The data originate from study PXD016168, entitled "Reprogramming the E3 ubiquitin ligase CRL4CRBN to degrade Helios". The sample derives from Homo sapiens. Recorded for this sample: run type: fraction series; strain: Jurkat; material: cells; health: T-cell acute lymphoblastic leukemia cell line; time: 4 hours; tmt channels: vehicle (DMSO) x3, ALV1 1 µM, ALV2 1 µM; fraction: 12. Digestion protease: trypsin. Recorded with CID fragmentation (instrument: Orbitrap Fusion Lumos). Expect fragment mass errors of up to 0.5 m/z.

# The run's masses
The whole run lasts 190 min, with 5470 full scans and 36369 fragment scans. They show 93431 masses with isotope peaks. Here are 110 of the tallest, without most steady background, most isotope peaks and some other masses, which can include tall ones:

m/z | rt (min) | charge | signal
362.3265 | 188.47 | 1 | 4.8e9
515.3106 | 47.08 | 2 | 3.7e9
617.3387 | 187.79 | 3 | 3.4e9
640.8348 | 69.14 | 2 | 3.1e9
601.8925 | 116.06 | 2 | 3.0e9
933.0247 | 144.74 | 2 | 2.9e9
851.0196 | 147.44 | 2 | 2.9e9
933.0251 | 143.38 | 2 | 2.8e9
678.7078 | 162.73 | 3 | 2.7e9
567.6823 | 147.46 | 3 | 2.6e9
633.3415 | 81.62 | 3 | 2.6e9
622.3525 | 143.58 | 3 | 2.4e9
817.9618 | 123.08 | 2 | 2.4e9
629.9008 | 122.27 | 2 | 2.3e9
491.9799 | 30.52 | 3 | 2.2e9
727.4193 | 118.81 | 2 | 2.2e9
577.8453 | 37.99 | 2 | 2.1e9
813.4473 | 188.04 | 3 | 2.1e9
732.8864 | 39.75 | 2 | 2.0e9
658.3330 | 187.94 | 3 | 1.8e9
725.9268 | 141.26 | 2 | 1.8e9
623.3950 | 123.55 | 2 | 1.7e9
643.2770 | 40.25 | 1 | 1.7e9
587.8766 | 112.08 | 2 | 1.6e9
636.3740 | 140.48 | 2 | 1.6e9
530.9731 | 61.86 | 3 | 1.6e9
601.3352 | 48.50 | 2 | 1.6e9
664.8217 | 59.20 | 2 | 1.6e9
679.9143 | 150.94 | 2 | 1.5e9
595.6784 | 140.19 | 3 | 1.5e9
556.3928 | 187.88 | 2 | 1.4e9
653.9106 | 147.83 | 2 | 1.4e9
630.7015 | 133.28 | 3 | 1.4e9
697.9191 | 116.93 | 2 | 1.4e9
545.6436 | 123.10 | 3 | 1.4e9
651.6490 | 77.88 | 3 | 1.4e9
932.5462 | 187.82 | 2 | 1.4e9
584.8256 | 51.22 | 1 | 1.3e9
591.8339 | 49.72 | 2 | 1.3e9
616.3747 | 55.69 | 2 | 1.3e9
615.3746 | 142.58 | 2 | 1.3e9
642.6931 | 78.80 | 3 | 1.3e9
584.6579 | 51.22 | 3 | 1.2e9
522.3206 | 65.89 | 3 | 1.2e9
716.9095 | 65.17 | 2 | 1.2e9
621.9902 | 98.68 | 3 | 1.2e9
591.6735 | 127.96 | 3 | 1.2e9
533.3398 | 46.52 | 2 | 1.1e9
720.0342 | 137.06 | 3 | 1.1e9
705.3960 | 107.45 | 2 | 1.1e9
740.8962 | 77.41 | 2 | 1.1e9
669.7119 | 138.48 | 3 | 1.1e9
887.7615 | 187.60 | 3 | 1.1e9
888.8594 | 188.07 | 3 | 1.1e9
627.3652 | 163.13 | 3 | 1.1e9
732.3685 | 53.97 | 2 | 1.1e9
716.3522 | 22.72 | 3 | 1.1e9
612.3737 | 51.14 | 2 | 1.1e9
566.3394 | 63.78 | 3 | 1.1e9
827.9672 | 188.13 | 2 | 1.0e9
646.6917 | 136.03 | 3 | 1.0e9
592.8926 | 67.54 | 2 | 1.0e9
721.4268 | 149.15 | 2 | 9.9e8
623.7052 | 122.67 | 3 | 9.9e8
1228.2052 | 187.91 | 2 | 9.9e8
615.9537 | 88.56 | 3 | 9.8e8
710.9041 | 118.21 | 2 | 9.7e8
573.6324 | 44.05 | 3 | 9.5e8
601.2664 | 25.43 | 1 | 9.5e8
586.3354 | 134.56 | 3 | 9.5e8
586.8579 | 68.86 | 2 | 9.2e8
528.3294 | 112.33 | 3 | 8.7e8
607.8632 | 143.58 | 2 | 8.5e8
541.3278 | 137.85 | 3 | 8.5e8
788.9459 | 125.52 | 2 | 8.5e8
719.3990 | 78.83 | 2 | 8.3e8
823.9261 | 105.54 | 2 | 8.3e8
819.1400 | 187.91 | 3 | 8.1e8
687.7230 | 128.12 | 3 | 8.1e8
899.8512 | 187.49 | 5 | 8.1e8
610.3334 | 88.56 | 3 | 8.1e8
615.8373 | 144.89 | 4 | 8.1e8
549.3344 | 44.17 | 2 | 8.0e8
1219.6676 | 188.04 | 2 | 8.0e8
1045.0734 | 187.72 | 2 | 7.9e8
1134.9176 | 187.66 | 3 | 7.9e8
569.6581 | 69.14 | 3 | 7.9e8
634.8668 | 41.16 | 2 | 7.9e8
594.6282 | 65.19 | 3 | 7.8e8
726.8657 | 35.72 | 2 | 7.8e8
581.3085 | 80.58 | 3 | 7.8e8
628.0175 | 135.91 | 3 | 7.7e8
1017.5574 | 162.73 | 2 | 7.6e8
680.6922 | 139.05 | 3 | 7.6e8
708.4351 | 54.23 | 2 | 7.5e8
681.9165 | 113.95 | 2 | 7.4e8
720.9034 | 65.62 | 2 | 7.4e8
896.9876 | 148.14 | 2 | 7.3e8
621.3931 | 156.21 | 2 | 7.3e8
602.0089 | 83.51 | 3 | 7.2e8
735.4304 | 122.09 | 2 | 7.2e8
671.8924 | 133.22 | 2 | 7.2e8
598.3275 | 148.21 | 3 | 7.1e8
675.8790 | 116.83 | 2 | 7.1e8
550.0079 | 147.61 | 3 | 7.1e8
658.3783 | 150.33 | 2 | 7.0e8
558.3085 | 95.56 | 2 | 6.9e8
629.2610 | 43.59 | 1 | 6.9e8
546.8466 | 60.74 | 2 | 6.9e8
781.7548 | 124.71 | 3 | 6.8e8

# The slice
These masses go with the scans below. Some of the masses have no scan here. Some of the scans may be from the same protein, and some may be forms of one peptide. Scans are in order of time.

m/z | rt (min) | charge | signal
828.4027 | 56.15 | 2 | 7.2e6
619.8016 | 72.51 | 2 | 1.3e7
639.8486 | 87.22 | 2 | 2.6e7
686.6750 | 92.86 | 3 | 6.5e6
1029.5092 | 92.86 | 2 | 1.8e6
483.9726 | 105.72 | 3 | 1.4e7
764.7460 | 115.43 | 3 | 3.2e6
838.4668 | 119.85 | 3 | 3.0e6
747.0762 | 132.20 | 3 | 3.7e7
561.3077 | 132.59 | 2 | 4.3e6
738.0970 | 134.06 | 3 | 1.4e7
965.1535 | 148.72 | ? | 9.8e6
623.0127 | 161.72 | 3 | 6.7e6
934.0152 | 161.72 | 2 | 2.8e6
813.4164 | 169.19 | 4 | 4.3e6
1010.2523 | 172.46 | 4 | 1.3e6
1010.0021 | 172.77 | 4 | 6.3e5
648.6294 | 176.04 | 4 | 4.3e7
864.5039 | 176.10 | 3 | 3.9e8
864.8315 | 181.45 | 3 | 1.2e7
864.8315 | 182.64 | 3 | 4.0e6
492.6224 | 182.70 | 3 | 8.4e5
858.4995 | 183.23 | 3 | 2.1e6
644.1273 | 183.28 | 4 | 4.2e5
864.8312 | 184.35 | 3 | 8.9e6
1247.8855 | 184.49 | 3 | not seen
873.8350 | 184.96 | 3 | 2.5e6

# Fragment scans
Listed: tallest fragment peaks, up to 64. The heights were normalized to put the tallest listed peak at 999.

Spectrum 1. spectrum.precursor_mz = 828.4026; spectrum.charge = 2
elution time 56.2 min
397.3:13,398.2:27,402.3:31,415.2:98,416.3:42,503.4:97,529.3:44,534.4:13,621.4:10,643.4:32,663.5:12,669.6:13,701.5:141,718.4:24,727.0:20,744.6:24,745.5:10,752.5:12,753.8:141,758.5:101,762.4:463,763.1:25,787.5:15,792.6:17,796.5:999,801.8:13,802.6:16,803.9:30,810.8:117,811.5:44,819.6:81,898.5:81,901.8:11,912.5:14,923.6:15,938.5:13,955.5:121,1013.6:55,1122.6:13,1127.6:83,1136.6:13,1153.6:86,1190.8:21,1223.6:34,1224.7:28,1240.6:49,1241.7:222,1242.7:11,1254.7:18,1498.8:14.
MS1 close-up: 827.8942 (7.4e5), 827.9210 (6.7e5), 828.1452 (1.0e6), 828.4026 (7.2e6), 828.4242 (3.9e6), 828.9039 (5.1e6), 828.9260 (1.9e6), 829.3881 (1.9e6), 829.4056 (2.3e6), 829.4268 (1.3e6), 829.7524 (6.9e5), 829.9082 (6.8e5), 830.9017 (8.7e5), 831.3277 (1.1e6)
Proposed peptide: (+229.16)-WSPTGPGTNNPNAN
P(correct): 99%
Runners-up: n/a
Labelled peaks: 398.2 -> y4-NH3, 415.2 -> y4, 503.4 -> b2, 529.3 -> y5, 643.4 -> y6, 701.5 -> b4, 758.5 -> b5, 819.6 -> prec-H2O^2, 898.5 -> y9, 912.5 -> b7, 955.5 -> y10, 1013.6 -> b8, 1127.6 -> b9, 1153.6 -> y12, 1240.6 -> y13, 1241.7 -> b10, 1242.7 -> b10+i

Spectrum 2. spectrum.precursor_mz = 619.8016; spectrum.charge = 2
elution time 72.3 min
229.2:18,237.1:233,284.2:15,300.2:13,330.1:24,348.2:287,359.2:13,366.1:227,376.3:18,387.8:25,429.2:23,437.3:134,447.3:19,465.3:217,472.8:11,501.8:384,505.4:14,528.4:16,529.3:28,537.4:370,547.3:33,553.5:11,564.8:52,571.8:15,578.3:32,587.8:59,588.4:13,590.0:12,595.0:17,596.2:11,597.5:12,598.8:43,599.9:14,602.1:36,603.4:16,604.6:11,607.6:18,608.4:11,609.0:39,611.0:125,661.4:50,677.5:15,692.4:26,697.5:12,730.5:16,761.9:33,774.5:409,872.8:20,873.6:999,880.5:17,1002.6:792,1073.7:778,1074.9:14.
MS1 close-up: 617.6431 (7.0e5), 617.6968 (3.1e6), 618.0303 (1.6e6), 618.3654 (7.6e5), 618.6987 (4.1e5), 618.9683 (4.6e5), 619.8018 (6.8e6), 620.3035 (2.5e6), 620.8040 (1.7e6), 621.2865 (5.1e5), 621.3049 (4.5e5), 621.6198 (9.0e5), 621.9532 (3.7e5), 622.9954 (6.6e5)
Proposed peptide: (+229.16)-EGMNIVEAM(+15.99)
P(correct): 99%
Runners-up: n/a
Labelled peaks: 237.1 -> y2, 348.2 -> y3-H2O, 366.1 -> y3, 465.3 -> y4, 529.3 -> b3-H2O, 547.3 -> b3, 578.3 -> y5, 611.0 -> prec-H2O^2, 661.4 -> b4, 692.4 -> y6, 774.5 -> b5, 873.6 -> b6, 1002.6 -> b7, 1073.7 -> b8

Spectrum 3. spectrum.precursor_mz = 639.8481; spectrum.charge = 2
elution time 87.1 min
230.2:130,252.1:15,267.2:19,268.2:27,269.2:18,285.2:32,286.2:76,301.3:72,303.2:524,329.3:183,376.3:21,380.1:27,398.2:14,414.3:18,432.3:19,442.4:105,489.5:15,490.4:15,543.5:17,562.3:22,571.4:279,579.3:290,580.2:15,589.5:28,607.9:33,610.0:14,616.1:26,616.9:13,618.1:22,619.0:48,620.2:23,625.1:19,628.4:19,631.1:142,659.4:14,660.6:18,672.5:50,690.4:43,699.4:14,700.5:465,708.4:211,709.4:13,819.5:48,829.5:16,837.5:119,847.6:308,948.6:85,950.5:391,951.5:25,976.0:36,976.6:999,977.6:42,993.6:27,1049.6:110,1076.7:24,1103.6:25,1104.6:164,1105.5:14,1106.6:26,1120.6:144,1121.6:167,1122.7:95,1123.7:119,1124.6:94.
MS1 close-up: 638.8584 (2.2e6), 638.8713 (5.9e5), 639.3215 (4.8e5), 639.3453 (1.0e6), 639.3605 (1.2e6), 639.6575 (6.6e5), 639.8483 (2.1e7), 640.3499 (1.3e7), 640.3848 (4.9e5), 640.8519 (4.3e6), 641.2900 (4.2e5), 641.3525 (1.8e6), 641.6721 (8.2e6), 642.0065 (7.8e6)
Proposed peptide: (+229.16)-VLEEFEQR
P(correct): 99%
Runners-up: n/a
Labelled peaks: 285.2 -> y2-H2O, 286.2 -> y2-NH3, 301.3 -> a1, 303.2 -> y2, 329.3 -> b1, 432.3 -> y3, 442.4 -> b2, 562.3 -> y4-NH3, 571.4 -> b3, 579.3 -> y4, 580.2 -> y4+i, 631.1 -> prec-H2O^2, 672.5 -> a4, 690.4 -> y5-H2O, 700.5 -> b4, 708.4 -> y5, 709.4 -> y5+i, 829.5 -> b5-H2O, 837.5 -> y6, 847.6 -> b5, 948.6 -> a6, 950.5 -> y7, 951.5 -> y7+i, 976.6 -> b6, 977.6 -> b6+i, 1104.6 -> b7, 1105.5 -> b7+i

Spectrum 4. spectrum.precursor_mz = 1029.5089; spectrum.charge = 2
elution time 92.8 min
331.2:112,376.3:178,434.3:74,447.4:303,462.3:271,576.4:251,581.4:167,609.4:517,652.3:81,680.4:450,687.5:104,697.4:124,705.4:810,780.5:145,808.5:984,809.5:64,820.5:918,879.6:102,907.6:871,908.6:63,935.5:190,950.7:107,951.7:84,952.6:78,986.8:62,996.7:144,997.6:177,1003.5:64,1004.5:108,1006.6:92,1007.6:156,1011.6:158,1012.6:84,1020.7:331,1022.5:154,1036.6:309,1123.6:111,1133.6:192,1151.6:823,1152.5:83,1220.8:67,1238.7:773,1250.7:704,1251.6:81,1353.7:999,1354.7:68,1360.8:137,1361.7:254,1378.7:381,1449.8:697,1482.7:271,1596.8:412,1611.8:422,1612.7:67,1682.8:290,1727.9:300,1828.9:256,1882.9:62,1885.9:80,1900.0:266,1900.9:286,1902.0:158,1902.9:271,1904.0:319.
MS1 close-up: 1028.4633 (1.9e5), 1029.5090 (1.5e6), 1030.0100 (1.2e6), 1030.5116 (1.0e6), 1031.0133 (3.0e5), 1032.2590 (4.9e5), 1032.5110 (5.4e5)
Proposed peptide: (+229.16)-TMFAQVESDDEEAK(+229.16)
P(correct): 99%
Runners-up: n/a
Labelled peaks: 331.2 -> b1, 376.3 -> y1, 434.3 -> a2, 447.4 -> y2, 462.3 -> b2, 576.4 -> y3, 581.4 -> a3, 609.4 -> b3, 680.4 -> b4, 687.5 -> y4-H2O, 705.4 -> y4, 780.5 -> a5, 808.5 -> b5, 809.5 -> b5+i, 820.5 -> y5, 879.6 -> a6, 907.6 -> b6, 908.6 -> b6+i, 935.5 -> y6, 1004.5 -> y7-H2O, 1020.7 -> prec-H2O^2, 1022.5 -> y7, 1036.6 -> b7, 1123.6 -> b8, 1133.6 -> y8-H2O, 1151.6 -> y8, 1152.5 -> y8+i, 1220.8 -> b9-H2O, 1238.7 -> b9, 1250.7 -> y9, 1251.6 -> y9+i, 1353.7 -> b10, 1354.7 -> b10+i, 1360.8 -> y10-H2O, 1361.7 -> y10-NH3, 1378.7 -> y10, 1449.8 -> y11, 1482.7 -> b11, 1596.8 -> y12, 1611.8 -> b12, 1612.7 -> b12+i, 1682.8 -> b13, 1727.9 -> y13

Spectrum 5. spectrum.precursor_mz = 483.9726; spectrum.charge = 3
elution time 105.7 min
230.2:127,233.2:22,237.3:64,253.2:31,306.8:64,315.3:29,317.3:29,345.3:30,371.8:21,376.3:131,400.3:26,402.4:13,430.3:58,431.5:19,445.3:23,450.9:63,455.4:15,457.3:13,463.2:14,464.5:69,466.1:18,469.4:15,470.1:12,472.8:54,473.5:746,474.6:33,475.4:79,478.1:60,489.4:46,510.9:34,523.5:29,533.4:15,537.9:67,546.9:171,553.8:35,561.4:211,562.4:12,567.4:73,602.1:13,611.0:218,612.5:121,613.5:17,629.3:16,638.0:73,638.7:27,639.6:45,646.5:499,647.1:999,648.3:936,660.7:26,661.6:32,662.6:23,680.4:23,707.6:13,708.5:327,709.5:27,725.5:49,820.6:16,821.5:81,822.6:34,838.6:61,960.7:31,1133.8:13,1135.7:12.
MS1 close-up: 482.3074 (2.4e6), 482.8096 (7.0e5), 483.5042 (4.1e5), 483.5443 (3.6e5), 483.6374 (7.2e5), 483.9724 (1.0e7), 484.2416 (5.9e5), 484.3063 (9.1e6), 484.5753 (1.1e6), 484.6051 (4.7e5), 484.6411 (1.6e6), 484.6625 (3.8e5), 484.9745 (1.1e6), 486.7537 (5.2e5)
Proposed peptide: (+229.16)-SLMFIRPK(+229.16)
P(correct): 99%
Runners-up: n/a
Labelled peaks: 237.3 -> y2^2, 315.3 -> y3^2, 317.3 -> b1, 371.8 -> y4^2, 376.3 -> y1, 430.3 -> b2, 431.5 -> b2+i, 445.3 -> y5^2, 473.5 -> y2, 474.6 -> y2+i, 489.4 -> b6^2, 510.9 -> y6^2, 537.9 -> b7^2, 561.4 -> b3, 562.4 -> b3+i, 567.4 -> y7^2, 612.5 -> y3-NH3, 613.5 -> y3-NH3+i, 708.5 -> b4, 709.5 -> b4+i, 821.5 -> b5, 822.6 -> b5+i, 1133.8 -> y7

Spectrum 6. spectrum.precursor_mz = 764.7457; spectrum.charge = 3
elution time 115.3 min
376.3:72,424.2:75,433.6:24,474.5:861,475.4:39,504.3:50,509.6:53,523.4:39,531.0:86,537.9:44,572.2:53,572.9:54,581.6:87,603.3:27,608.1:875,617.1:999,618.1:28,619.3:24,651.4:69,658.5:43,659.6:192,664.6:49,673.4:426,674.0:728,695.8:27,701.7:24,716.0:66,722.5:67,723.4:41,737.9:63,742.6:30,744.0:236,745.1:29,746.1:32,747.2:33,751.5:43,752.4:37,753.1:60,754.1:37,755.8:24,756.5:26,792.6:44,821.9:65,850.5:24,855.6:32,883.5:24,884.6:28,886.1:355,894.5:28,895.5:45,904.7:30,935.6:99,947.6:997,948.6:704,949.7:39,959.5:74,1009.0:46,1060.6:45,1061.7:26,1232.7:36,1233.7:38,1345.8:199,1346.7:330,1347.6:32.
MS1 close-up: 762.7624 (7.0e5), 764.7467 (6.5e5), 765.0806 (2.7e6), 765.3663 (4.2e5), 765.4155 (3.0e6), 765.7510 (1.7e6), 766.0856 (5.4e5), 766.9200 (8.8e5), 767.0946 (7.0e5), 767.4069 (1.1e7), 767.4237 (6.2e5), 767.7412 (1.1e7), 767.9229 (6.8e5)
Proposed peptide: (+229.16)-HFLDFQGSAIPQAM(+15.99)QK(+229.16)
P(correct): 99%
Runners-up: n/a
Labelled peaks: 376.3 -> y1, 474.5 -> y6^2, 504.3 -> y2, 531.0 -> y7^2, 581.6 -> b8^2, 608.1 -> b9-H2O^2, 617.1 -> b9^2, 651.4 -> y3, 673.4 -> b10^2, 722.5 -> y4, 723.4 -> y4+i, 742.6 -> b4, 850.5 -> y5, 886.1 -> b14-H2O^2, 947.6 -> y6, 948.6 -> y6+i, 1060.6 -> y7, 1061.7 -> y7+i, 1232.7 -> b9, 1345.8 -> b10

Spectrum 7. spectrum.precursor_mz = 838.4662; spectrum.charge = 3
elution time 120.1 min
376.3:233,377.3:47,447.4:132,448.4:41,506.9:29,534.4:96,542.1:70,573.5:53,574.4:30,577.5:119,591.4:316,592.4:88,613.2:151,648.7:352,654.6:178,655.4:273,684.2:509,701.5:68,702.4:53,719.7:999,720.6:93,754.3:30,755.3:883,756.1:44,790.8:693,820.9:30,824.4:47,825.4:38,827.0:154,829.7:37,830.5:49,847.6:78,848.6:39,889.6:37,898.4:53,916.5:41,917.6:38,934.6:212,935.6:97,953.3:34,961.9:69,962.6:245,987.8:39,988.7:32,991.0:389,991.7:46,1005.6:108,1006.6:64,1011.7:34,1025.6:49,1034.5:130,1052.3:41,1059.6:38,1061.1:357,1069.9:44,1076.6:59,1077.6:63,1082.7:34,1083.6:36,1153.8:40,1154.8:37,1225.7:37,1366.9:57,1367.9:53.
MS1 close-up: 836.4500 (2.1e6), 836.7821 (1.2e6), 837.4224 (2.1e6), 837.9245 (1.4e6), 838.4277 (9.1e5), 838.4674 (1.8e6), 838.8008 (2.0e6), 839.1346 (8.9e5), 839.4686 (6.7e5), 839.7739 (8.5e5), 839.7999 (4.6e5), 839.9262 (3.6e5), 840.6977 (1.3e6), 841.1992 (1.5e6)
Proposed peptide: (+229.16)-LAQQQAAAAAAAAAAASQQGSAK(+229.16)
P(correct): 99%
Runners-up: n/a
Labelled peaks: 376.3 -> y1, 377.3 -> y1+i, 447.4 -> y2, 448.4 -> y2+i, 534.4 -> y3, 573.5 -> y4-H2O, 577.5 -> b10^2, 591.4 -> y4, 592.4 -> y4+i, 613.2 -> b11^2, 648.7 -> b12^2, 684.2 -> b13^2, 701.5 -> y5-H2O, 719.7 -> b14^2, 755.3 -> b15^2, 790.8 -> b16^2, 830.5 -> y6-NH3, 847.6 -> y6, 848.6 -> y6+i, 916.5 -> y7-H2O, 934.6 -> y7, 935.6 -> y7+i, 991.0 -> b20^2, 1005.6 -> y8, 1006.6 -> y8+i, 1011.7 -> b8, 1034.5 -> b21^2, 1059.6 -> y9-NH3, 1076.6 -> y9, 1082.7 -> b9, 1153.8 -> b10, 1366.9 -> b13, 1367.9 -> b13+i

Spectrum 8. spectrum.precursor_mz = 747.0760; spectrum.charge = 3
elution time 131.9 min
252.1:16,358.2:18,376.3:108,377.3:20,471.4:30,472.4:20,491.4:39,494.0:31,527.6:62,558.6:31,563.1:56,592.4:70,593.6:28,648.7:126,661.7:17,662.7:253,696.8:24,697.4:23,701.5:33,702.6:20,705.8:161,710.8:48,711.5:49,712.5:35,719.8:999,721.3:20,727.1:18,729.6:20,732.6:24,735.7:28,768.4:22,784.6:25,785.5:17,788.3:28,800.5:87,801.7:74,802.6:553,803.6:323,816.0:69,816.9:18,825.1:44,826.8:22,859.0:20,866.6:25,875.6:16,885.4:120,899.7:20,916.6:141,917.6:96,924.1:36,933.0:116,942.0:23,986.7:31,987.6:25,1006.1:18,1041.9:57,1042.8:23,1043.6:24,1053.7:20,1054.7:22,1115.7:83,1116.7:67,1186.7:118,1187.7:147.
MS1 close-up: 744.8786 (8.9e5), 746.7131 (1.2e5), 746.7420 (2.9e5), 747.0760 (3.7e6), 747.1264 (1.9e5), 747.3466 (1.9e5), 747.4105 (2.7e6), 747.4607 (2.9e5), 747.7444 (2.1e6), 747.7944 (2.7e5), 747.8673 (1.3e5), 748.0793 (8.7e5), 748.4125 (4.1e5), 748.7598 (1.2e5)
Proposed peptide: (+229.16)-LETQVWEAHNPLTDK(+229.16)
P(correct): 99%
Runners-up: n/a
Labelled peaks: 376.3 -> y1, 377.3 -> y1+i, 491.4 -> y2, 527.6 -> y7^2, 563.1 -> y8^2, 592.4 -> y3, 593.6 -> y3+i, 662.7 -> b9^2, 701.5 -> b4, 719.8 -> b10^2, 784.6 -> y5-H2O, 800.5 -> b5, 802.6 -> y5, 803.6 -> y5+i, 899.7 -> y6-NH3, 916.6 -> y6, 917.6 -> y6+i, 933.0 -> b14^2, 986.7 -> b6, 1053.7 -> y7, 1115.7 -> b7, 1116.7 -> b7+i, 1186.7 -> b8

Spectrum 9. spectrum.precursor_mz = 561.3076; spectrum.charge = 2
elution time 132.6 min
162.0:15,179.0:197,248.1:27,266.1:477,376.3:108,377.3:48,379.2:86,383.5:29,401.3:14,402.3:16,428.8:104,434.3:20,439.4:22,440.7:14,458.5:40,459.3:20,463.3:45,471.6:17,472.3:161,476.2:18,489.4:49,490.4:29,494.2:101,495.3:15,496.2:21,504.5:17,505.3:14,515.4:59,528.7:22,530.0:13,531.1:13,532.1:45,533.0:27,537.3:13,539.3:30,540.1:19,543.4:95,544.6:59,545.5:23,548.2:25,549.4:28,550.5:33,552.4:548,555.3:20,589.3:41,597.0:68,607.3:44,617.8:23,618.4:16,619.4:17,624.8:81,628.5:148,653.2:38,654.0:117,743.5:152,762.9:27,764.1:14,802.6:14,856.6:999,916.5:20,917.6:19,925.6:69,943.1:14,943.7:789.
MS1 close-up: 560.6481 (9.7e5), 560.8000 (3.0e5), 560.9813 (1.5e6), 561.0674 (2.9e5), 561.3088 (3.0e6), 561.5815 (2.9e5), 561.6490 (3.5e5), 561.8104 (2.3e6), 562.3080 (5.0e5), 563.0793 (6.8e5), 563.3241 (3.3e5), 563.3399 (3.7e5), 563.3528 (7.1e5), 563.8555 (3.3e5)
Proposed peptide: (+229.16)-TALLDISC(+57.02)
P(correct): 99%
Runners-up: n/a
Labelled peaks: 179.0 -> y1, 248.1 -> y2-H2O, 266.1 -> y2, 379.2 -> y3, 494.2 -> y4, 495.3 -> y4+i, 515.4 -> b3, 552.4 -> prec-H2O^2, 589.3 -> y5-H2O, 607.3 -> y5, 628.5 -> b4, 743.5 -> b5, 856.6 -> b6, 925.6 -> b7-H2O, 943.7 -> b7

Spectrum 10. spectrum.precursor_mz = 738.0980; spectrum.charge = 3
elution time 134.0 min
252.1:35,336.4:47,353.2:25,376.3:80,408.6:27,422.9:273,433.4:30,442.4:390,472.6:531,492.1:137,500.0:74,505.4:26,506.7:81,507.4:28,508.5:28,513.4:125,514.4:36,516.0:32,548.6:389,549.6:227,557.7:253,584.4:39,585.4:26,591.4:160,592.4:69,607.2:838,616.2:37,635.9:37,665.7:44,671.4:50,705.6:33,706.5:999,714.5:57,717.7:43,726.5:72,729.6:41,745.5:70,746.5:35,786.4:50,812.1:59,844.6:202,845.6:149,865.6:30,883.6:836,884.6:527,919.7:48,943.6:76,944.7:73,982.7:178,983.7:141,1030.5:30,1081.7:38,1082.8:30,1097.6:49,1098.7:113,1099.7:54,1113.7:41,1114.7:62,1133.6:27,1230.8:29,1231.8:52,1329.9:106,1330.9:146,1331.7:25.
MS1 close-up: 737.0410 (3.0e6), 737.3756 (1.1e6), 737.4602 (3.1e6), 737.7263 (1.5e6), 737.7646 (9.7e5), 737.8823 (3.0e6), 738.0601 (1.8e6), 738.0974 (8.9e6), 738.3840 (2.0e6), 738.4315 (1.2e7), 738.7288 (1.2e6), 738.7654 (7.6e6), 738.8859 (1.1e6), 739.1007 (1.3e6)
Proposed peptide: (+229.16)-VYVPGVVSTVVPDSAHK(+229.16)
P(correct): 99%
Runners-up: n/a
Labelled peaks: 336.4 -> y4^2, 376.3 -> y1, 422.9 -> b6^2, 442.4 -> y6^2, 472.6 -> b7^2, 492.1 -> y7^2, 513.4 -> y2, 514.4 -> y2+i, 516.0 -> b8^2, 584.4 -> y3, 591.4 -> b3, 592.4 -> b3+i, 607.2 -> b10-H2O^2, 671.4 -> y4, 745.5 -> b5, 746.5 -> b5+i, 786.4 -> y5, 844.6 -> b6, 865.6 -> y6-H2O, 883.6 -> y6, 884.6 -> y6+i, 943.6 -> b7, 982.7 -> y7, 983.7 -> y7+i, 1081.7 -> y8, 1082.8 -> y8+i, 1113.7 -> b9-H2O, 1230.8 -> b10, 1329.9 -> b11

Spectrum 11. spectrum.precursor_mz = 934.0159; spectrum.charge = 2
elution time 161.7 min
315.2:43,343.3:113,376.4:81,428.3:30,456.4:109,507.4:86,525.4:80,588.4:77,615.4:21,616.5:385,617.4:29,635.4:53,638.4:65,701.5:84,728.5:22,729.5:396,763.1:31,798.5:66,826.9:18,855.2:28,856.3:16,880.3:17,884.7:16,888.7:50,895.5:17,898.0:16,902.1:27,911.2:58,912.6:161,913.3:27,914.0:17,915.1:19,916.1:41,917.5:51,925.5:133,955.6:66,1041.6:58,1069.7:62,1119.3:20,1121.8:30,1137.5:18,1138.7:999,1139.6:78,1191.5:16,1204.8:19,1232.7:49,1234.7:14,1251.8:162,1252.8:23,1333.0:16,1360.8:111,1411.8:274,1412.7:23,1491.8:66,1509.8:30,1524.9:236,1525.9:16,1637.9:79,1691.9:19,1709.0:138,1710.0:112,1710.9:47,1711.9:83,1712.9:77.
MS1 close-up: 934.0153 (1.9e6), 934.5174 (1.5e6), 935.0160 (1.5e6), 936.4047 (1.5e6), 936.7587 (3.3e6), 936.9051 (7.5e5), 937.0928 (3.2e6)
Proposed peptide: (+229.16)-LLC(+57.02)LPENYQMK(+229.16)
P(correct): 99%
Runners-up: n/a
Labelled peaks: 315.2 -> a1, 343.3 -> b1, 376.4 -> y1, 428.3 -> a2, 456.4 -> b2, 507.4 -> y2, 588.4 -> a3, 616.5 -> b3, 635.4 -> y3, 701.5 -> a4, 729.5 -> b4, 763.1 -> y10^2, 798.5 -> y4, 895.5 -> y5-NH3, 912.6 -> y5, 955.6 -> b6, 1069.7 -> b7, 1121.8 -> y7-NH3, 1138.7 -> y7, 1139.6 -> y7+i, 1232.7 -> b8, 1234.7 -> y8-NH3, 1251.8 -> y8, 1252.8 -> y8+i, 1360.8 -> b9, 1411.8 -> y9, 1412.7 -> y9+i, 1491.8 -> b10, 1524.9 -> y10, 1525.9 -> y10+i

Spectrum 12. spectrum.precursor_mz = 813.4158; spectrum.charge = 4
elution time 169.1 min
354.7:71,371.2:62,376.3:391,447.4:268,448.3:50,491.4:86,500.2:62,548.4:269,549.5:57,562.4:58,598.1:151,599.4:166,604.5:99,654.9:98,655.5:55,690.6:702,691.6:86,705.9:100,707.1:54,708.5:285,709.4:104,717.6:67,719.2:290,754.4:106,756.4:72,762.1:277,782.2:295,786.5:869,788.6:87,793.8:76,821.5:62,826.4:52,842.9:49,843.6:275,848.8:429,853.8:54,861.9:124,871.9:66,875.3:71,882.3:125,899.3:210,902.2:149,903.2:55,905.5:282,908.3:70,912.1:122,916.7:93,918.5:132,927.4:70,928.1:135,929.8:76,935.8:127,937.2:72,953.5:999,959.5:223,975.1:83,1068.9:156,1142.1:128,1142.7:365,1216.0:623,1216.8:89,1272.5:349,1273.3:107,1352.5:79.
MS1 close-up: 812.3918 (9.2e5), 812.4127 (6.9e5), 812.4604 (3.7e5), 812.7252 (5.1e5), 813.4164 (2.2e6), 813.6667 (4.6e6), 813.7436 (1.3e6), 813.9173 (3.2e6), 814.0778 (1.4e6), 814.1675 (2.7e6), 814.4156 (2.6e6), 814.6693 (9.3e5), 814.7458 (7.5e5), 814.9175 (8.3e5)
Proposed peptide: (+229.16)-HTGPGILSMANAGPNTN(+0.98)GSQFFIC(+57.02)TAK(+229.16)
P(correct): 55%
Runners-up: (+229.16)-HTGPGILSMAN(+0.98)AGPNTNGSQFFIC(+57.02)TAK(+229.16) 15%; (+229.16)-HTGPGILSMANAGPN(+0.98)TNGSQFFIC(+57.02)TAK(+229.16) 15%
The site of the modification is ambiguous.
Labelled peaks (top candidate): 354.7 -> y4^2, 376.3 -> y1, 447.4 -> y2, 448.3 -> y2+i, 548.4 -> y3, 549.5 -> y3+i, 562.4 -> b9^2, 598.1 -> b10^2, 604.5 -> b4-H2O, 654.9 -> b11^2, 690.6 -> b12^2, 708.5 -> y4, 709.4 -> y4+i, 719.2 -> b13^2, 821.5 -> y5, 875.3 -> b16^2, 905.5 -> b7, 1068.9 -> b20^2, 1142.1 -> b21^2, 1216.0 -> b22^2, 1272.5 -> b23^2

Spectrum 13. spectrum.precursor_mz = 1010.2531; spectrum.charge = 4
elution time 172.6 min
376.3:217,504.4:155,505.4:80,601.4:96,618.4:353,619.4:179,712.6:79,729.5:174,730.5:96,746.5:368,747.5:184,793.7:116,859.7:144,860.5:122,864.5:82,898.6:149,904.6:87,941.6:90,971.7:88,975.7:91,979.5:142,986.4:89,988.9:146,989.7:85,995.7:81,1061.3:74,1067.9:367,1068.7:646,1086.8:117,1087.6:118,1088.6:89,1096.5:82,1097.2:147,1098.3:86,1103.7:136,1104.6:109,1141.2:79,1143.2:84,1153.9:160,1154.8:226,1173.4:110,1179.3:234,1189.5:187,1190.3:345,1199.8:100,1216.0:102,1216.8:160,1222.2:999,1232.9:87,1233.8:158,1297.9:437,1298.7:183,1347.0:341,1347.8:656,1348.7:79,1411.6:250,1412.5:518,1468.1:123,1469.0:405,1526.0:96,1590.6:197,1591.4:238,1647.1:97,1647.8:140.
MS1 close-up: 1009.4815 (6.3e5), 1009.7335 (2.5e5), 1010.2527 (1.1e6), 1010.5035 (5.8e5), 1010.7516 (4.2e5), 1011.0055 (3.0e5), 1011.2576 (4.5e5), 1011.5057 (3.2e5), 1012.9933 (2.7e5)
Proposed peptide: (+229.16)-C(+57.02)DIN(+0.98)GDTPNVDPLTHAALGDASEVEIDELQNQK(+229.16)
P(correct): 35%
Runners-up: (+229.16)-C(+57.02)DINGDTPN(+0.98)VDPLTHAALGDASEVEIDELQNQK(+229.16) 35%; (+229.16)-C(+57.02)DINGDTPNVDPLTHAALGDASEVEIDELQNQK(+229.16) picked at isotope +1 20%
The 1 Da shift has two readings: isotope or deamidation.
Labelled peaks (top candidate): 376.3 -> y1, 504.4 -> y2, 601.4 -> y3-NH3 or b3-NH3, 618.4 -> y3 or b3, 729.5 -> y4-NH3, 730.5 -> y4-NH3+i, 746.5 -> y4, 747.5 -> y4+i, 859.7 -> y5, 971.7 -> y6-NH3, 1067.9 -> b18^2, 1087.6 -> b19-H2O^2, 1103.7 -> y7, 1104.6 -> y7+i, 1141.2 -> y30^3, 1216.8 -> y8, 1297.9 -> b23^2, 1347.0 -> b24^2, 1411.6 -> y24^2 or b25^2, 1468.1 -> b26^2 or y25^2, 1526.0 -> b27^2, 1590.6 -> b28^2, 1647.1 -> b29^2

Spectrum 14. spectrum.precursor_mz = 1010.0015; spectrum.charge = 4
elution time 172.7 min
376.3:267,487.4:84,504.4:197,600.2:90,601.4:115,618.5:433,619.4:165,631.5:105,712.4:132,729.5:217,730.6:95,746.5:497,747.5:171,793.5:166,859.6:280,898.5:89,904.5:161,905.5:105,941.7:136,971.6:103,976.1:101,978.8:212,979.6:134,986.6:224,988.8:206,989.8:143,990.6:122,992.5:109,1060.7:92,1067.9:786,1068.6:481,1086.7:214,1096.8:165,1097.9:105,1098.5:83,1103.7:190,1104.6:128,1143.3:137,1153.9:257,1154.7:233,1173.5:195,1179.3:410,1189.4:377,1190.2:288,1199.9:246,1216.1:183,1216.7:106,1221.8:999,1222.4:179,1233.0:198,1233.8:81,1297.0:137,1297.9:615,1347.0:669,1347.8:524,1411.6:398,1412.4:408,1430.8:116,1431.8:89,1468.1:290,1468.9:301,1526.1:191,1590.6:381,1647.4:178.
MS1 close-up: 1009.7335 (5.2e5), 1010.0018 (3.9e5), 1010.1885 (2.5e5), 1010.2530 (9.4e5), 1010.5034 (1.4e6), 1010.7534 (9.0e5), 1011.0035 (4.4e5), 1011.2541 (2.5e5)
Proposed peptide: (+229.16)-C(+57.02)DINGDTPNVDPLTHAALGDASEVEIDELQNQK(+229.16)
P(correct): 99%
Runners-up: n/a
Labelled peaks: 376.3 -> y1, 487.4 -> y2-NH3, 504.4 -> y2, 601.4 -> y3-NH3 or b3-NH3, 618.5 -> y3, 619.4 -> y3+i, 729.5 -> y4-NH3, 730.6 -> y4-NH3+i, 746.5 -> y4, 747.5 -> y4+i, 859.6 -> y5, 904.5 -> b6, 905.5 -> b6+i, 971.6 -> y6-NH3, 1067.9 -> b18^2, 1103.7 -> y7, 1104.6 -> y7+i, 1153.9 -> b20^2, 1189.4 -> b21^2, 1216.7 -> y8, 1233.0 -> b22^2, 1297.0 -> b23^2, 1347.0 -> b24^2, 1411.6 -> y24^2 or b25^2, 1430.8 -> b11, 1431.8 -> b11+i, 1468.1 -> b26^2 or y25^2

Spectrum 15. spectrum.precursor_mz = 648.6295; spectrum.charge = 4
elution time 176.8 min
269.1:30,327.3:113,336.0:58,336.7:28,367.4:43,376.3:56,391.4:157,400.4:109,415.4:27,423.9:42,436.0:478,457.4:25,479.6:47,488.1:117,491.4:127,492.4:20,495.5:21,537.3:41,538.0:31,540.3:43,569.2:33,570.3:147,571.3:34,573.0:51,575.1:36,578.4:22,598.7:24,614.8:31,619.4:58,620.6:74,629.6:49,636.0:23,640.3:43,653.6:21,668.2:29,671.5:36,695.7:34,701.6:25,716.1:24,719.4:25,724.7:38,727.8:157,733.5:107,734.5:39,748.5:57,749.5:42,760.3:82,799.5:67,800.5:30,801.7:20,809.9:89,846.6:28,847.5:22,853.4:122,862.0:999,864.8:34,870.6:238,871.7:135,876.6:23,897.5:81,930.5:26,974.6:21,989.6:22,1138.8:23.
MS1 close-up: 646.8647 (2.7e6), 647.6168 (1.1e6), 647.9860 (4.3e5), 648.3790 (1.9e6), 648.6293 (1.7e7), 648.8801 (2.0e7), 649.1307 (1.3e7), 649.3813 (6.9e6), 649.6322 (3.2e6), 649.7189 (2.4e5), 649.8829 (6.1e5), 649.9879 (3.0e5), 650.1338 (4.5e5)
Proposed peptide: (+229.16)-LGGLTQAPGNPVLAVQINQDK(+229.16)
P(correct): 99%
Runners-up: n/a
Labelled peaks: 376.3 -> y1, 400.4 -> b2, 436.0 -> b7^2, 457.4 -> b3, 488.1 -> y6^2, 491.4 -> y2, 492.4 -> y2+i, 619.4 -> y3, 671.5 -> b5, 727.8 -> y11^2, 733.5 -> y4, 734.5 -> y4+i, 760.3 -> b14^2, 799.5 -> b6, 809.9 -> b15^2, 846.6 -> y5, 862.0 -> y14^2, 870.6 -> b7, 871.7 -> b7+i, 974.6 -> y6, 1138.8 -> b10

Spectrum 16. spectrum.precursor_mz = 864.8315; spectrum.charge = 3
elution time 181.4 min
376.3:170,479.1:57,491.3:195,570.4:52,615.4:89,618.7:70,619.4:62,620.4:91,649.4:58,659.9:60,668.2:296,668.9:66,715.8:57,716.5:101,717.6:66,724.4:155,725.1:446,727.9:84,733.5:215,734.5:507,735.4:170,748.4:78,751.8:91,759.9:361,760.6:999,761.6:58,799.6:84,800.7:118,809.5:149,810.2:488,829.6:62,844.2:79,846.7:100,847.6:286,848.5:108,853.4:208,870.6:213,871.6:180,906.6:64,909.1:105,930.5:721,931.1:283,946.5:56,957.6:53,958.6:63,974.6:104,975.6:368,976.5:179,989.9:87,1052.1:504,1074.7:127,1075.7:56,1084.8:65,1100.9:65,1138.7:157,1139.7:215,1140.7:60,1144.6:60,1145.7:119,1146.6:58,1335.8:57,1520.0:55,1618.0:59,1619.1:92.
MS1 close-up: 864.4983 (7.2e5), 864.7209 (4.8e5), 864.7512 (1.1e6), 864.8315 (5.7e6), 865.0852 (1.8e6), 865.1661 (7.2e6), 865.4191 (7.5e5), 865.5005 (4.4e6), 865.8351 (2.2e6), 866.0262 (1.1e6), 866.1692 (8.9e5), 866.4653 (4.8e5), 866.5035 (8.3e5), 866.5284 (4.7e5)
Against scan 15, the neutral mass is about 0.98 Da heavier. Shared peaks include that scan's b7, b10, b14^2, b15^2, y1, y2, y3 and y11^2.
Proposed peptide: (+229.16)-LGGLTQAPGNPVLAVQIN(+0.98)QDK(+229.16)
P(correct): 55%
Runners-up: (+229.16)-LGGLTQAPGNPVLAVQINQ(+0.98)DK(+229.16) 35%; (+229.16)-LGGLTQAPGNPVLAVQ(+0.98)INQDK(+229.16) 5%
The site of the modification is ambiguous.
Labelled peaks (top candidate): 376.3 -> y1, 491.3 -> y2, 570.4 -> b4, 618.7 -> b11^2, 619.4 -> y3, 668.2 -> b12^2, 724.4 -> b13^2, 727.9 -> y11^2, 734.5 -> y4, 735.4 -> y4+i, 759.9 -> b14^2, 799.6 -> b6, 800.7 -> b15-H2O^2, 809.5 -> b15^2, 829.6 -> y5-H2O, 847.6 -> y5, 848.5 -> y5+i, 870.6 -> b7, 930.5 -> b17^2, 957.6 -> y6-H2O, 958.6 -> y6-NH3, 975.6 -> y6, 976.5 -> y6+i, 1052.1 -> b19^2, 1074.7 -> y7, 1075.7 -> y7+i, 1138.7 -> b10, 1145.7 -> y8, 1146.6 -> y8+i, 1618.0 -> b15

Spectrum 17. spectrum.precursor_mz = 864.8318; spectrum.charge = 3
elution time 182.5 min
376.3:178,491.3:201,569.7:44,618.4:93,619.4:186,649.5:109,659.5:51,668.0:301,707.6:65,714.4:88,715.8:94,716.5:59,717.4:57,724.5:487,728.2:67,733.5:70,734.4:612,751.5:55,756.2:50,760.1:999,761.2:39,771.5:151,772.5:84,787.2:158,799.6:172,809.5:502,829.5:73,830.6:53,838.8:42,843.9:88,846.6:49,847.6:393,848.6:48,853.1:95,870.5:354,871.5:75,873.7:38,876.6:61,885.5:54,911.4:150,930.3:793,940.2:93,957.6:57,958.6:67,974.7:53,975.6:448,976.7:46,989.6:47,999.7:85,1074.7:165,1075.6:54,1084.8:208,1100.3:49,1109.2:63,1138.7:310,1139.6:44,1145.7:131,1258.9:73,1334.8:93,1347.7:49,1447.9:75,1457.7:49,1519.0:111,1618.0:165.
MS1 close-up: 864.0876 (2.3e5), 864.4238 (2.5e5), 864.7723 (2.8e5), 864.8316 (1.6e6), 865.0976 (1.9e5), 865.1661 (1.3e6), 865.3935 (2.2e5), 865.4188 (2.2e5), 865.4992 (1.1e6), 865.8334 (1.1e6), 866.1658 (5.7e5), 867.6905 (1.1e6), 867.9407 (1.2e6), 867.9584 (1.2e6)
Against scan 15, the neutral mass is about 0.98 Da heavier. The peaks in common include that scan's b7, b10, b14^2, b15^2, y1, y2, y3 and y11^2.
Proposed peptide: (+229.16)-LGGLTQAPGNPVLAVQIN(+0.98)QDK(+229.16)
P(correct): 95%
Runners-up: n/a
Labelled peaks: 376.3 -> y1, 491.3 -> y2, 618.4 -> b11^2, 619.4 -> y3, 668.0 -> b12^2, 715.8 -> b13-H2O^2, 724.5 -> b13^2, 728.2 -> y11^2, 734.4 -> y4, 760.1 -> b14^2, 771.5 -> a6, 799.6 -> b6, 809.5 -> b15^2, 829.5 -> y5-H2O, 847.6 -> y5, 848.6 -> y5+i, 853.1 -> y14-H2O^2, 870.5 -> b7, 871.5 -> b7+i, 873.7 -> b16^2, 930.3 -> b17^2, 957.6 -> y6-H2O, 958.6 -> y6-NH3, 975.6 -> y6, 976.7 -> y6+i, 1074.7 -> y7, 1075.6 -> y7+i, 1100.3 -> b20-H2O^2, 1109.2 -> b20^2, 1138.7 -> b10, 1139.6 -> b10+i, 1145.7 -> y8, 1258.9 -> y9, 1334.8 -> b12, 1447.9 -> b13, 1519.0 -> b14, 1618.0 -> b15

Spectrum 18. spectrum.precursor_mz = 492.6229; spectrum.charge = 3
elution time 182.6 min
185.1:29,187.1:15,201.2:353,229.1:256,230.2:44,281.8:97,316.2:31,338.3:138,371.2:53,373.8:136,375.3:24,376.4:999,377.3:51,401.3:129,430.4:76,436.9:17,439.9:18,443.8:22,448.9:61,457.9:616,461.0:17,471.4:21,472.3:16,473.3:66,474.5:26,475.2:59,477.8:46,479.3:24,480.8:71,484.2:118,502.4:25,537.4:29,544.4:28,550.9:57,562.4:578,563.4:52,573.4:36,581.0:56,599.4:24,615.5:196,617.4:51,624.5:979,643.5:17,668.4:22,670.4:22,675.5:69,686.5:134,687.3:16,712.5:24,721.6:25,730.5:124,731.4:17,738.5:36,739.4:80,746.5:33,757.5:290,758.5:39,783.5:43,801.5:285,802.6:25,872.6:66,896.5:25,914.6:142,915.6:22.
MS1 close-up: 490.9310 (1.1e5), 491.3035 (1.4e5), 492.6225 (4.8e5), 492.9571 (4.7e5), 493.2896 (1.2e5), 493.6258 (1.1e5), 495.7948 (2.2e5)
Proposed peptide: DISSTLIALADK(+229.16)
P(correct): 99%
Runners-up: n/a
Labelled peaks: 201.2 -> a2, 229.1 -> b2, 281.8 -> y3^2, 316.2 -> b3, 338.3 -> y4^2, 373.8 -> y5^2, 375.3 -> a4, 376.4 -> y1, 377.3 -> y1+i, 401.3 -> b8^2, 430.4 -> y6^2, 457.9 -> b9^2, 473.3 -> y2-H2O, 474.5 -> y2-H2O+i, 537.4 -> y8^2, 544.4 -> y3-H2O, 550.9 -> b11^2, 562.4 -> y3, 563.4 -> y3+i, 581.0 -> y9^2, 599.4 -> b6-H2O, 615.5 -> y10-H2O^2, 617.4 -> b6, 624.5 -> y10^2, 675.5 -> y4, 712.5 -> b7-H2O, 730.5 -> b7, 731.4 -> b7+i, 746.5 -> y5, 783.5 -> b8-H2O, 801.5 -> b8, 802.6 -> b8+i, 914.6 -> b9, 915.6 -> b9+i

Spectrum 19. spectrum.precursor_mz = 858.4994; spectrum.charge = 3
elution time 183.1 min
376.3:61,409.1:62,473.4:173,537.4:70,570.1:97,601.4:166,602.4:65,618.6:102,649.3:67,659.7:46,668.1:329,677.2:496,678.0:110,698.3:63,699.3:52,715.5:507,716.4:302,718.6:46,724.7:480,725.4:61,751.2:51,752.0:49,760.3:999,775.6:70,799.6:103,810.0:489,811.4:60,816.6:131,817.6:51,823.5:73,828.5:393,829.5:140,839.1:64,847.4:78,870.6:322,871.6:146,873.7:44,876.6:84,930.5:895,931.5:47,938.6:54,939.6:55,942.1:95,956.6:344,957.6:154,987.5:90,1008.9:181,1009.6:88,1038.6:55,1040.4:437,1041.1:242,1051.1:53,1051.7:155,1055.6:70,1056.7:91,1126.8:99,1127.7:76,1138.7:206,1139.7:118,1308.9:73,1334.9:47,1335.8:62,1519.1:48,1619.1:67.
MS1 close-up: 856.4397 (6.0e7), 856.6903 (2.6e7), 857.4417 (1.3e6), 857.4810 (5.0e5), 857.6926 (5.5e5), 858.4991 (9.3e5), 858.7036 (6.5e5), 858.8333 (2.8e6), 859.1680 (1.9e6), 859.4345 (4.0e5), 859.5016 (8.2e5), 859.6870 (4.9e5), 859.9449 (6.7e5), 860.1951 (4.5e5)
Against scan 15, the neutral mass is about 18.01 Da lighter. The peaks in common include that scan's b6, b7, b10, b14^2, b15^2 and y1. Moved by the same mass: that scan's y2 to 473.4, y3 to 601.4, y4 to 715.5, y5 to 828.5, y6 to 956.6.
Proposed peptide: (+229.16)-LGGLTQAPGNPVLAVQINQD(-18.01)K(+229.16)
P(correct): 90%
Runners-up: n/a
Labelled peaks: 376.3 -> y1, 473.4 -> y2, 570.1 -> b10^2, 601.4 -> y3, 602.4 -> y3+i, 618.6 -> b11^2, 668.1 -> b12^2, 715.5 -> y4, 716.4 -> y4+i, 718.6 -> y11^2, 724.7 -> b13^2, 751.2 -> b14-H2O^2, 760.3 -> b14^2, 775.6 -> y12^2, 799.6 -> b6, 810.0 -> b15^2, 828.5 -> y5, 829.5 -> y5+i, 870.6 -> b7, 871.6 -> b7+i, 873.7 -> b16^2, 930.5 -> b17^2, 938.6 -> y6-H2O, 956.6 -> y6, 957.6 -> y6+i, 987.5 -> b18^2, 1038.6 -> y7-NH3, 1051.1 -> b19^2, 1055.6 -> y7, 1126.8 -> y8, 1127.7 -> y8+i, 1138.7 -> b10, 1139.7 -> b10+i, 1334.9 -> b12, 1519.1 -> b14

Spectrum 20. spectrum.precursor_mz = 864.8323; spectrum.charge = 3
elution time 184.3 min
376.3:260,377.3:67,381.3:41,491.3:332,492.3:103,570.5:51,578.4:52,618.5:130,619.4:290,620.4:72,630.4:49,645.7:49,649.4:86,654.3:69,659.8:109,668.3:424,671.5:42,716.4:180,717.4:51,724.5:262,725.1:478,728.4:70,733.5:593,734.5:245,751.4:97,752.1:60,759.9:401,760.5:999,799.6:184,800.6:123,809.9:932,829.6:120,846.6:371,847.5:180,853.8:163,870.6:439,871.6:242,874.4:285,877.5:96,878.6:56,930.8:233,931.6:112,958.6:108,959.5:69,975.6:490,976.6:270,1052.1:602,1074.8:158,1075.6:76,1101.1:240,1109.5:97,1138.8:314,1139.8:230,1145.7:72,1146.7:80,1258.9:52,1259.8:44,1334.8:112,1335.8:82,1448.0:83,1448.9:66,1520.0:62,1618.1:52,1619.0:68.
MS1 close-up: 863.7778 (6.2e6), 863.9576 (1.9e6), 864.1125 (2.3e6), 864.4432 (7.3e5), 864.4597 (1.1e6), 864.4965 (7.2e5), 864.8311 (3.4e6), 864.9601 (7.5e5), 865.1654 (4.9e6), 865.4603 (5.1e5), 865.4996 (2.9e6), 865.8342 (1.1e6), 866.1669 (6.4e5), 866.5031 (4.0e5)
The same precursor as scan 17, but 2 min later. A modification may sit on another residue here, which would move the fragments between the two sites. Shared peaks include that scan's b20^2, y1, y2, y3, y6, y7, y8 and y9.
Proposed peptide: (+229.16)-LGGLTQAPGNPVLAVQ(+0.98)INQDK(+229.16)
P(correct): 80%
Runners-up: (+229.16)-LGGLTQAPGNPVLAVQIN(+0.98)QDK(+229.16) 15%
The site of the modification is ambiguous.
Labelled peaks (top candidate): 376.3 -> y1, 377.3 -> y1+i, 491.3 -> y2, 492.3 -> y2+i, 570.5 -> b4, 618.5 -> b11^2, 619.4 -> y3, 620.4 -> y3+i, 668.3 -> b12^2, 671.5 -> b5, 716.4 -> y4-NH3, 717.4 -> y4-NH3+i, 724.5 -> b13^2, 733.5 -> y4, 734.5 -> y4+i, 759.9 -> b14^2, 799.6 -> b6, 800.6 -> b6+i, 809.9 -> b15^2, 829.6 -> y5-NH3, 846.6 -> y5, 847.5 -> y5+i, 870.6 -> b7, 871.6 -> b7+i, 874.4 -> b16^2, 930.8 -> b17^2, 958.6 -> y6-NH3, 959.5 -> y6-NH3+i, 975.6 -> y6, 976.6 -> y6+i, 1052.1 -> b19^2, 1074.8 -> y7, 1075.6 -> y7+i, 1109.5 -> b20^2, 1138.8 -> b10, 1139.8 -> b10+i, 1145.7 -> y8, 1258.9 -> y9, 1259.8 -> y9+i, 1334.8 -> b12, 1335.8 -> b12+i, 1448.0 -> b13, 1448.9 -> b13+i, 1618.1 -> b15

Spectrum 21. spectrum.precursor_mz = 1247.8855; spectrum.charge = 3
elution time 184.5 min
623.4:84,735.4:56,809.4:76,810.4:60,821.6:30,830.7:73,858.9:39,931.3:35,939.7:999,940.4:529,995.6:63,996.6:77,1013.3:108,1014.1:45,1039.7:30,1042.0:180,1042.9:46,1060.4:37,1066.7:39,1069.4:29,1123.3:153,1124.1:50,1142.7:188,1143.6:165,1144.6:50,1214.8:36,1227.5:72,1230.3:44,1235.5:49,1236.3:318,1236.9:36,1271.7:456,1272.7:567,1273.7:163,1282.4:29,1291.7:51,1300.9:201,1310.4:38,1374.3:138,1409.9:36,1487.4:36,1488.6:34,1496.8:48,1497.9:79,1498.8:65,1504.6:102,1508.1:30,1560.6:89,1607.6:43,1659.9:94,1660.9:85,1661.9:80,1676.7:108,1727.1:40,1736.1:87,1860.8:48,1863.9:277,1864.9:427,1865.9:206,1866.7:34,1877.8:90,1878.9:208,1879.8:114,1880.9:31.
Proposed peptide: (+229.16)-IYDNPYFEPQYGFPPEEDEDEQGESYTPR picked at isotope +1
P(correct): 90%
Runners-up: n/a
Labelled peaks: 623.4 -> y5, 809.4 -> y7, 939.7 -> y16^2, 995.6 -> b6, 1013.3 -> y17^2, 1123.3 -> y19^2, 1142.7 -> b7, 1143.6 -> b7+i, 1235.5 -> y21^2, 1271.7 -> b8, 1496.8 -> b10, 1560.6 -> y26^2, 1659.9 -> b11, 1660.9 -> b11+i, 1860.8 -> y16-NH3, 1863.9 -> b13, 1877.8 -> y16

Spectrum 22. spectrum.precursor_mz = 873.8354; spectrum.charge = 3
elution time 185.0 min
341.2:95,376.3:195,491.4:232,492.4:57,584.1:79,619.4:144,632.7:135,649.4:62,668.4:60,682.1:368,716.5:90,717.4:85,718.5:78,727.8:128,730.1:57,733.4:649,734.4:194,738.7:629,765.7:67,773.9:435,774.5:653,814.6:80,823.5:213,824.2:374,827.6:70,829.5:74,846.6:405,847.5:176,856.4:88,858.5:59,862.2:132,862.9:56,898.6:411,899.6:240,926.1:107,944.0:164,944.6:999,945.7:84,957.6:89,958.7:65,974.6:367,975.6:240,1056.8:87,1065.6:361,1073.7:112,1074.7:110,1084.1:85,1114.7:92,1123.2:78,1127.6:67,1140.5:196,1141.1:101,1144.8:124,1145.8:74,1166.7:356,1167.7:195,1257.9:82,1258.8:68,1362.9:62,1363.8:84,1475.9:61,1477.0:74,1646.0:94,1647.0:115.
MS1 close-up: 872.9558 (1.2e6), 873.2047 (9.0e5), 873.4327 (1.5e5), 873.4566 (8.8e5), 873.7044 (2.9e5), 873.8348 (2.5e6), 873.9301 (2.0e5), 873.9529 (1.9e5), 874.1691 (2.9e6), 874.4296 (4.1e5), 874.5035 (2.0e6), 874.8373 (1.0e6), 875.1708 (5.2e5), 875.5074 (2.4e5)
Compared with scan 15, the neutral mass is about 28.00 Da heavier. The peaks in common include that scan's y1, y2, y3, y4, y5, y6 and y11^2. Moved by the same mass, divided by the ion's charge: scan 15's b6 to 827.6, b7 to 898.6, b10 to 1166.7, b14^2 to 773.9, b15^2 to 823.5.
Proposed peptide: (+229.16)-LGGLT(+27.99)QAPGNPVLAVQINQDK(+229.16)
P(correct): 80%
Runners-up: something else 20%
Labelled peaks: 376.3 -> y1, 491.4 -> y2, 492.4 -> y2+i, 584.1 -> b10^2, 619.4 -> y3, 632.7 -> b11^2, 682.1 -> b12^2, 716.5 -> y4-NH3, 727.8 -> y11^2, 733.4 -> y4, 734.4 -> y4+i, 738.7 -> b13^2, 773.9 -> b14^2, 814.6 -> b15-H2O^2, 823.5 -> b15^2, 827.6 -> b6, 829.5 -> y5-NH3, 846.6 -> y5, 847.5 -> y5+i, 898.6 -> b7, 899.6 -> b7+i, 944.0 -> b17^2, 957.6 -> y6-NH3, 958.7 -> y6-NH3+i, 974.6 -> y6, 975.6 -> y6+i, 1065.6 -> b19^2, 1073.7 -> y7, 1127.6 -> y8-NH3, 1144.8 -> y8, 1145.8 -> y8+i, 1166.7 -> b10, 1167.7 -> b10+i, 1257.9 -> y9, 1258.8 -> y9+i, 1362.9 -> b12, 1475.9 -> b13, 1646.0 -> b15, 1647.0 -> b15+i

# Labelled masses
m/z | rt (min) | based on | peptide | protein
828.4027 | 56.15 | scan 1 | (+229.16)-WSPTGPGTNNPNAN | TBL1XR1
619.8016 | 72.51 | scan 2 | (+229.16)-EGMNIVEAM(+15.99) | PPIA
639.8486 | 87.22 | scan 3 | (+229.16)-VLEEFEQR | JADE1
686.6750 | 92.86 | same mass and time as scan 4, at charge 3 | (+229.16)-TMFAQVESDDEEAK(+229.16) | WDR70
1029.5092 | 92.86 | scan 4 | (+229.16)-TMFAQVESDDEEAK(+229.16) | WDR70
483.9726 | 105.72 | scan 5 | (+229.16)-SLMFIRPK(+229.16) | JADE1
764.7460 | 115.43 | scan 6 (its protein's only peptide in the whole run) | (+229.16)-HFLDFQGSAIPQAM(+15.99)QK(+229.16) | PTGR3 (rests on one peptide)
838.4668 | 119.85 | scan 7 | (+229.16)-LAQQQAAAAAAAAAAASQQGSAK(+229.16) | TBL1XR1
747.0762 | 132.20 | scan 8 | (+229.16)-LETQVWEAHNPLTDK(+229.16) | MTA1
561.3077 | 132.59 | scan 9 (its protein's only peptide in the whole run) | (+229.16)-TALLDISC(+57.02) | ACSL4 (rests on one peptide)
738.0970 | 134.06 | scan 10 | (+229.16)-VYVPGVVSTVVPDSAHK(+229.16) | U2AF2
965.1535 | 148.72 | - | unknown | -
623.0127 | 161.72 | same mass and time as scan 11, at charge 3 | (+229.16)-LLC(+57.02)LPENYQMK(+229.16) | NAA10 (or a close relative)
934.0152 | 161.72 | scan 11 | (+229.16)-LLC(+57.02)LPENYQMK(+229.16) | NAA10 (or a close relative)
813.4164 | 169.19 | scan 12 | (+229.16)-HTGPGILSMANAGPNTN(+0.98)GSQFFIC(+57.02)TAK(+229.16) (site uncertain) | PPIA
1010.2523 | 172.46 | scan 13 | (+229.16)-C(+57.02)DIN(+0.98)GDTPNVDPLTHAALGDASEVEIDELQNQK(+229.16) (uncertain) | MADD
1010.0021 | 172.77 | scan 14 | (+229.16)-C(+57.02)DINGDTPNVDPLTHAALGDASEVEIDELQNQK(+229.16) | MADD
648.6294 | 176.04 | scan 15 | (+229.16)-LGGLTQAPGNPVLAVQINQDK(+229.16) | U2AF2
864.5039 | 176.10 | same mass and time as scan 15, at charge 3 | (+229.16)-LGGLTQAPGNPVLAVQINQDK(+229.16) | U2AF2
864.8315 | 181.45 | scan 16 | (+229.16)-LGGLTQAPGNPVLAVQIN(+0.98)QDK(+229.16) (site uncertain) | U2AF2
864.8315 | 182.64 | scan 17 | (+229.16)-LGGLTQAPGNPVLAVQIN(+0.98)QDK(+229.16) | U2AF2
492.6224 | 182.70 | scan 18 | DISSTLIALADK(+229.16) | MTA1
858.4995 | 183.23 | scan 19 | (+229.16)-LGGLTQAPGNPVLAVQINQD(-18.01)K(+229.16) | U2AF2
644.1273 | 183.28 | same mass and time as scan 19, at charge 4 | (+229.16)-LGGLTQAPGNPVLAVQINQD(-18.01)K(+229.16) | U2AF2
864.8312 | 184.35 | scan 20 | (+229.16)-LGGLTQAPGNPVLAVQ(+0.98)INQDK(+229.16) (site uncertain) | U2AF2
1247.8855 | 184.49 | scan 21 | (+229.16)-IYDNPYFEPQYGFPPEEDEDEQGESYTPR picked at isotope +1 | MADD
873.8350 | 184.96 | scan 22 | (+229.16)-LGGLT(+27.99)QAPGNPVLAVQINQDK(+229.16) (uncertain) | U2AF2, if the peptide is right

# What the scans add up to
- Scans 1 and 7: 2 peptides of F-box-like/WD repeat-containing protein TBL1XR1 (TBL1XR1, Q9BZK7). These scans cover residues 103-125 and 399-412 of its 514 residues.
- Scans 2 and 12: 2 peptides of Peptidyl-prolyl cis-trans isomerase A (PPIA, P62937). These scans cover residues 92-118 and 134-142 of its 165 residues.
- Scans 3 and 5: 2 peptides of Protein Jade-1 (JADE1, Q6IE81). These scans cover residues 106-113 and 174-181 of its 842 residues.
- Scans 8 and 18: 2 peptides of Metastasis-associated protein MTA1 (MTA1, Q13330). These scans cover residues 50-61 and 194-208 of its 715 residues.
- Scans 10, 15, 16, 17, 19 and 20: 2 peptides of Splicing factor U2AF 65 kDa subunit (U2AF2, P26368). These scans cover residues 175-195 and 244-260 of its 475 residues. Scan 22 may belong here too.
- Scans 13, 14 and 21: 2 peptides of MAP kinase-activating death domain protein (MADD, Q8WXG6). These scans cover residues 648-680 and 767-795 of its 1647 residues.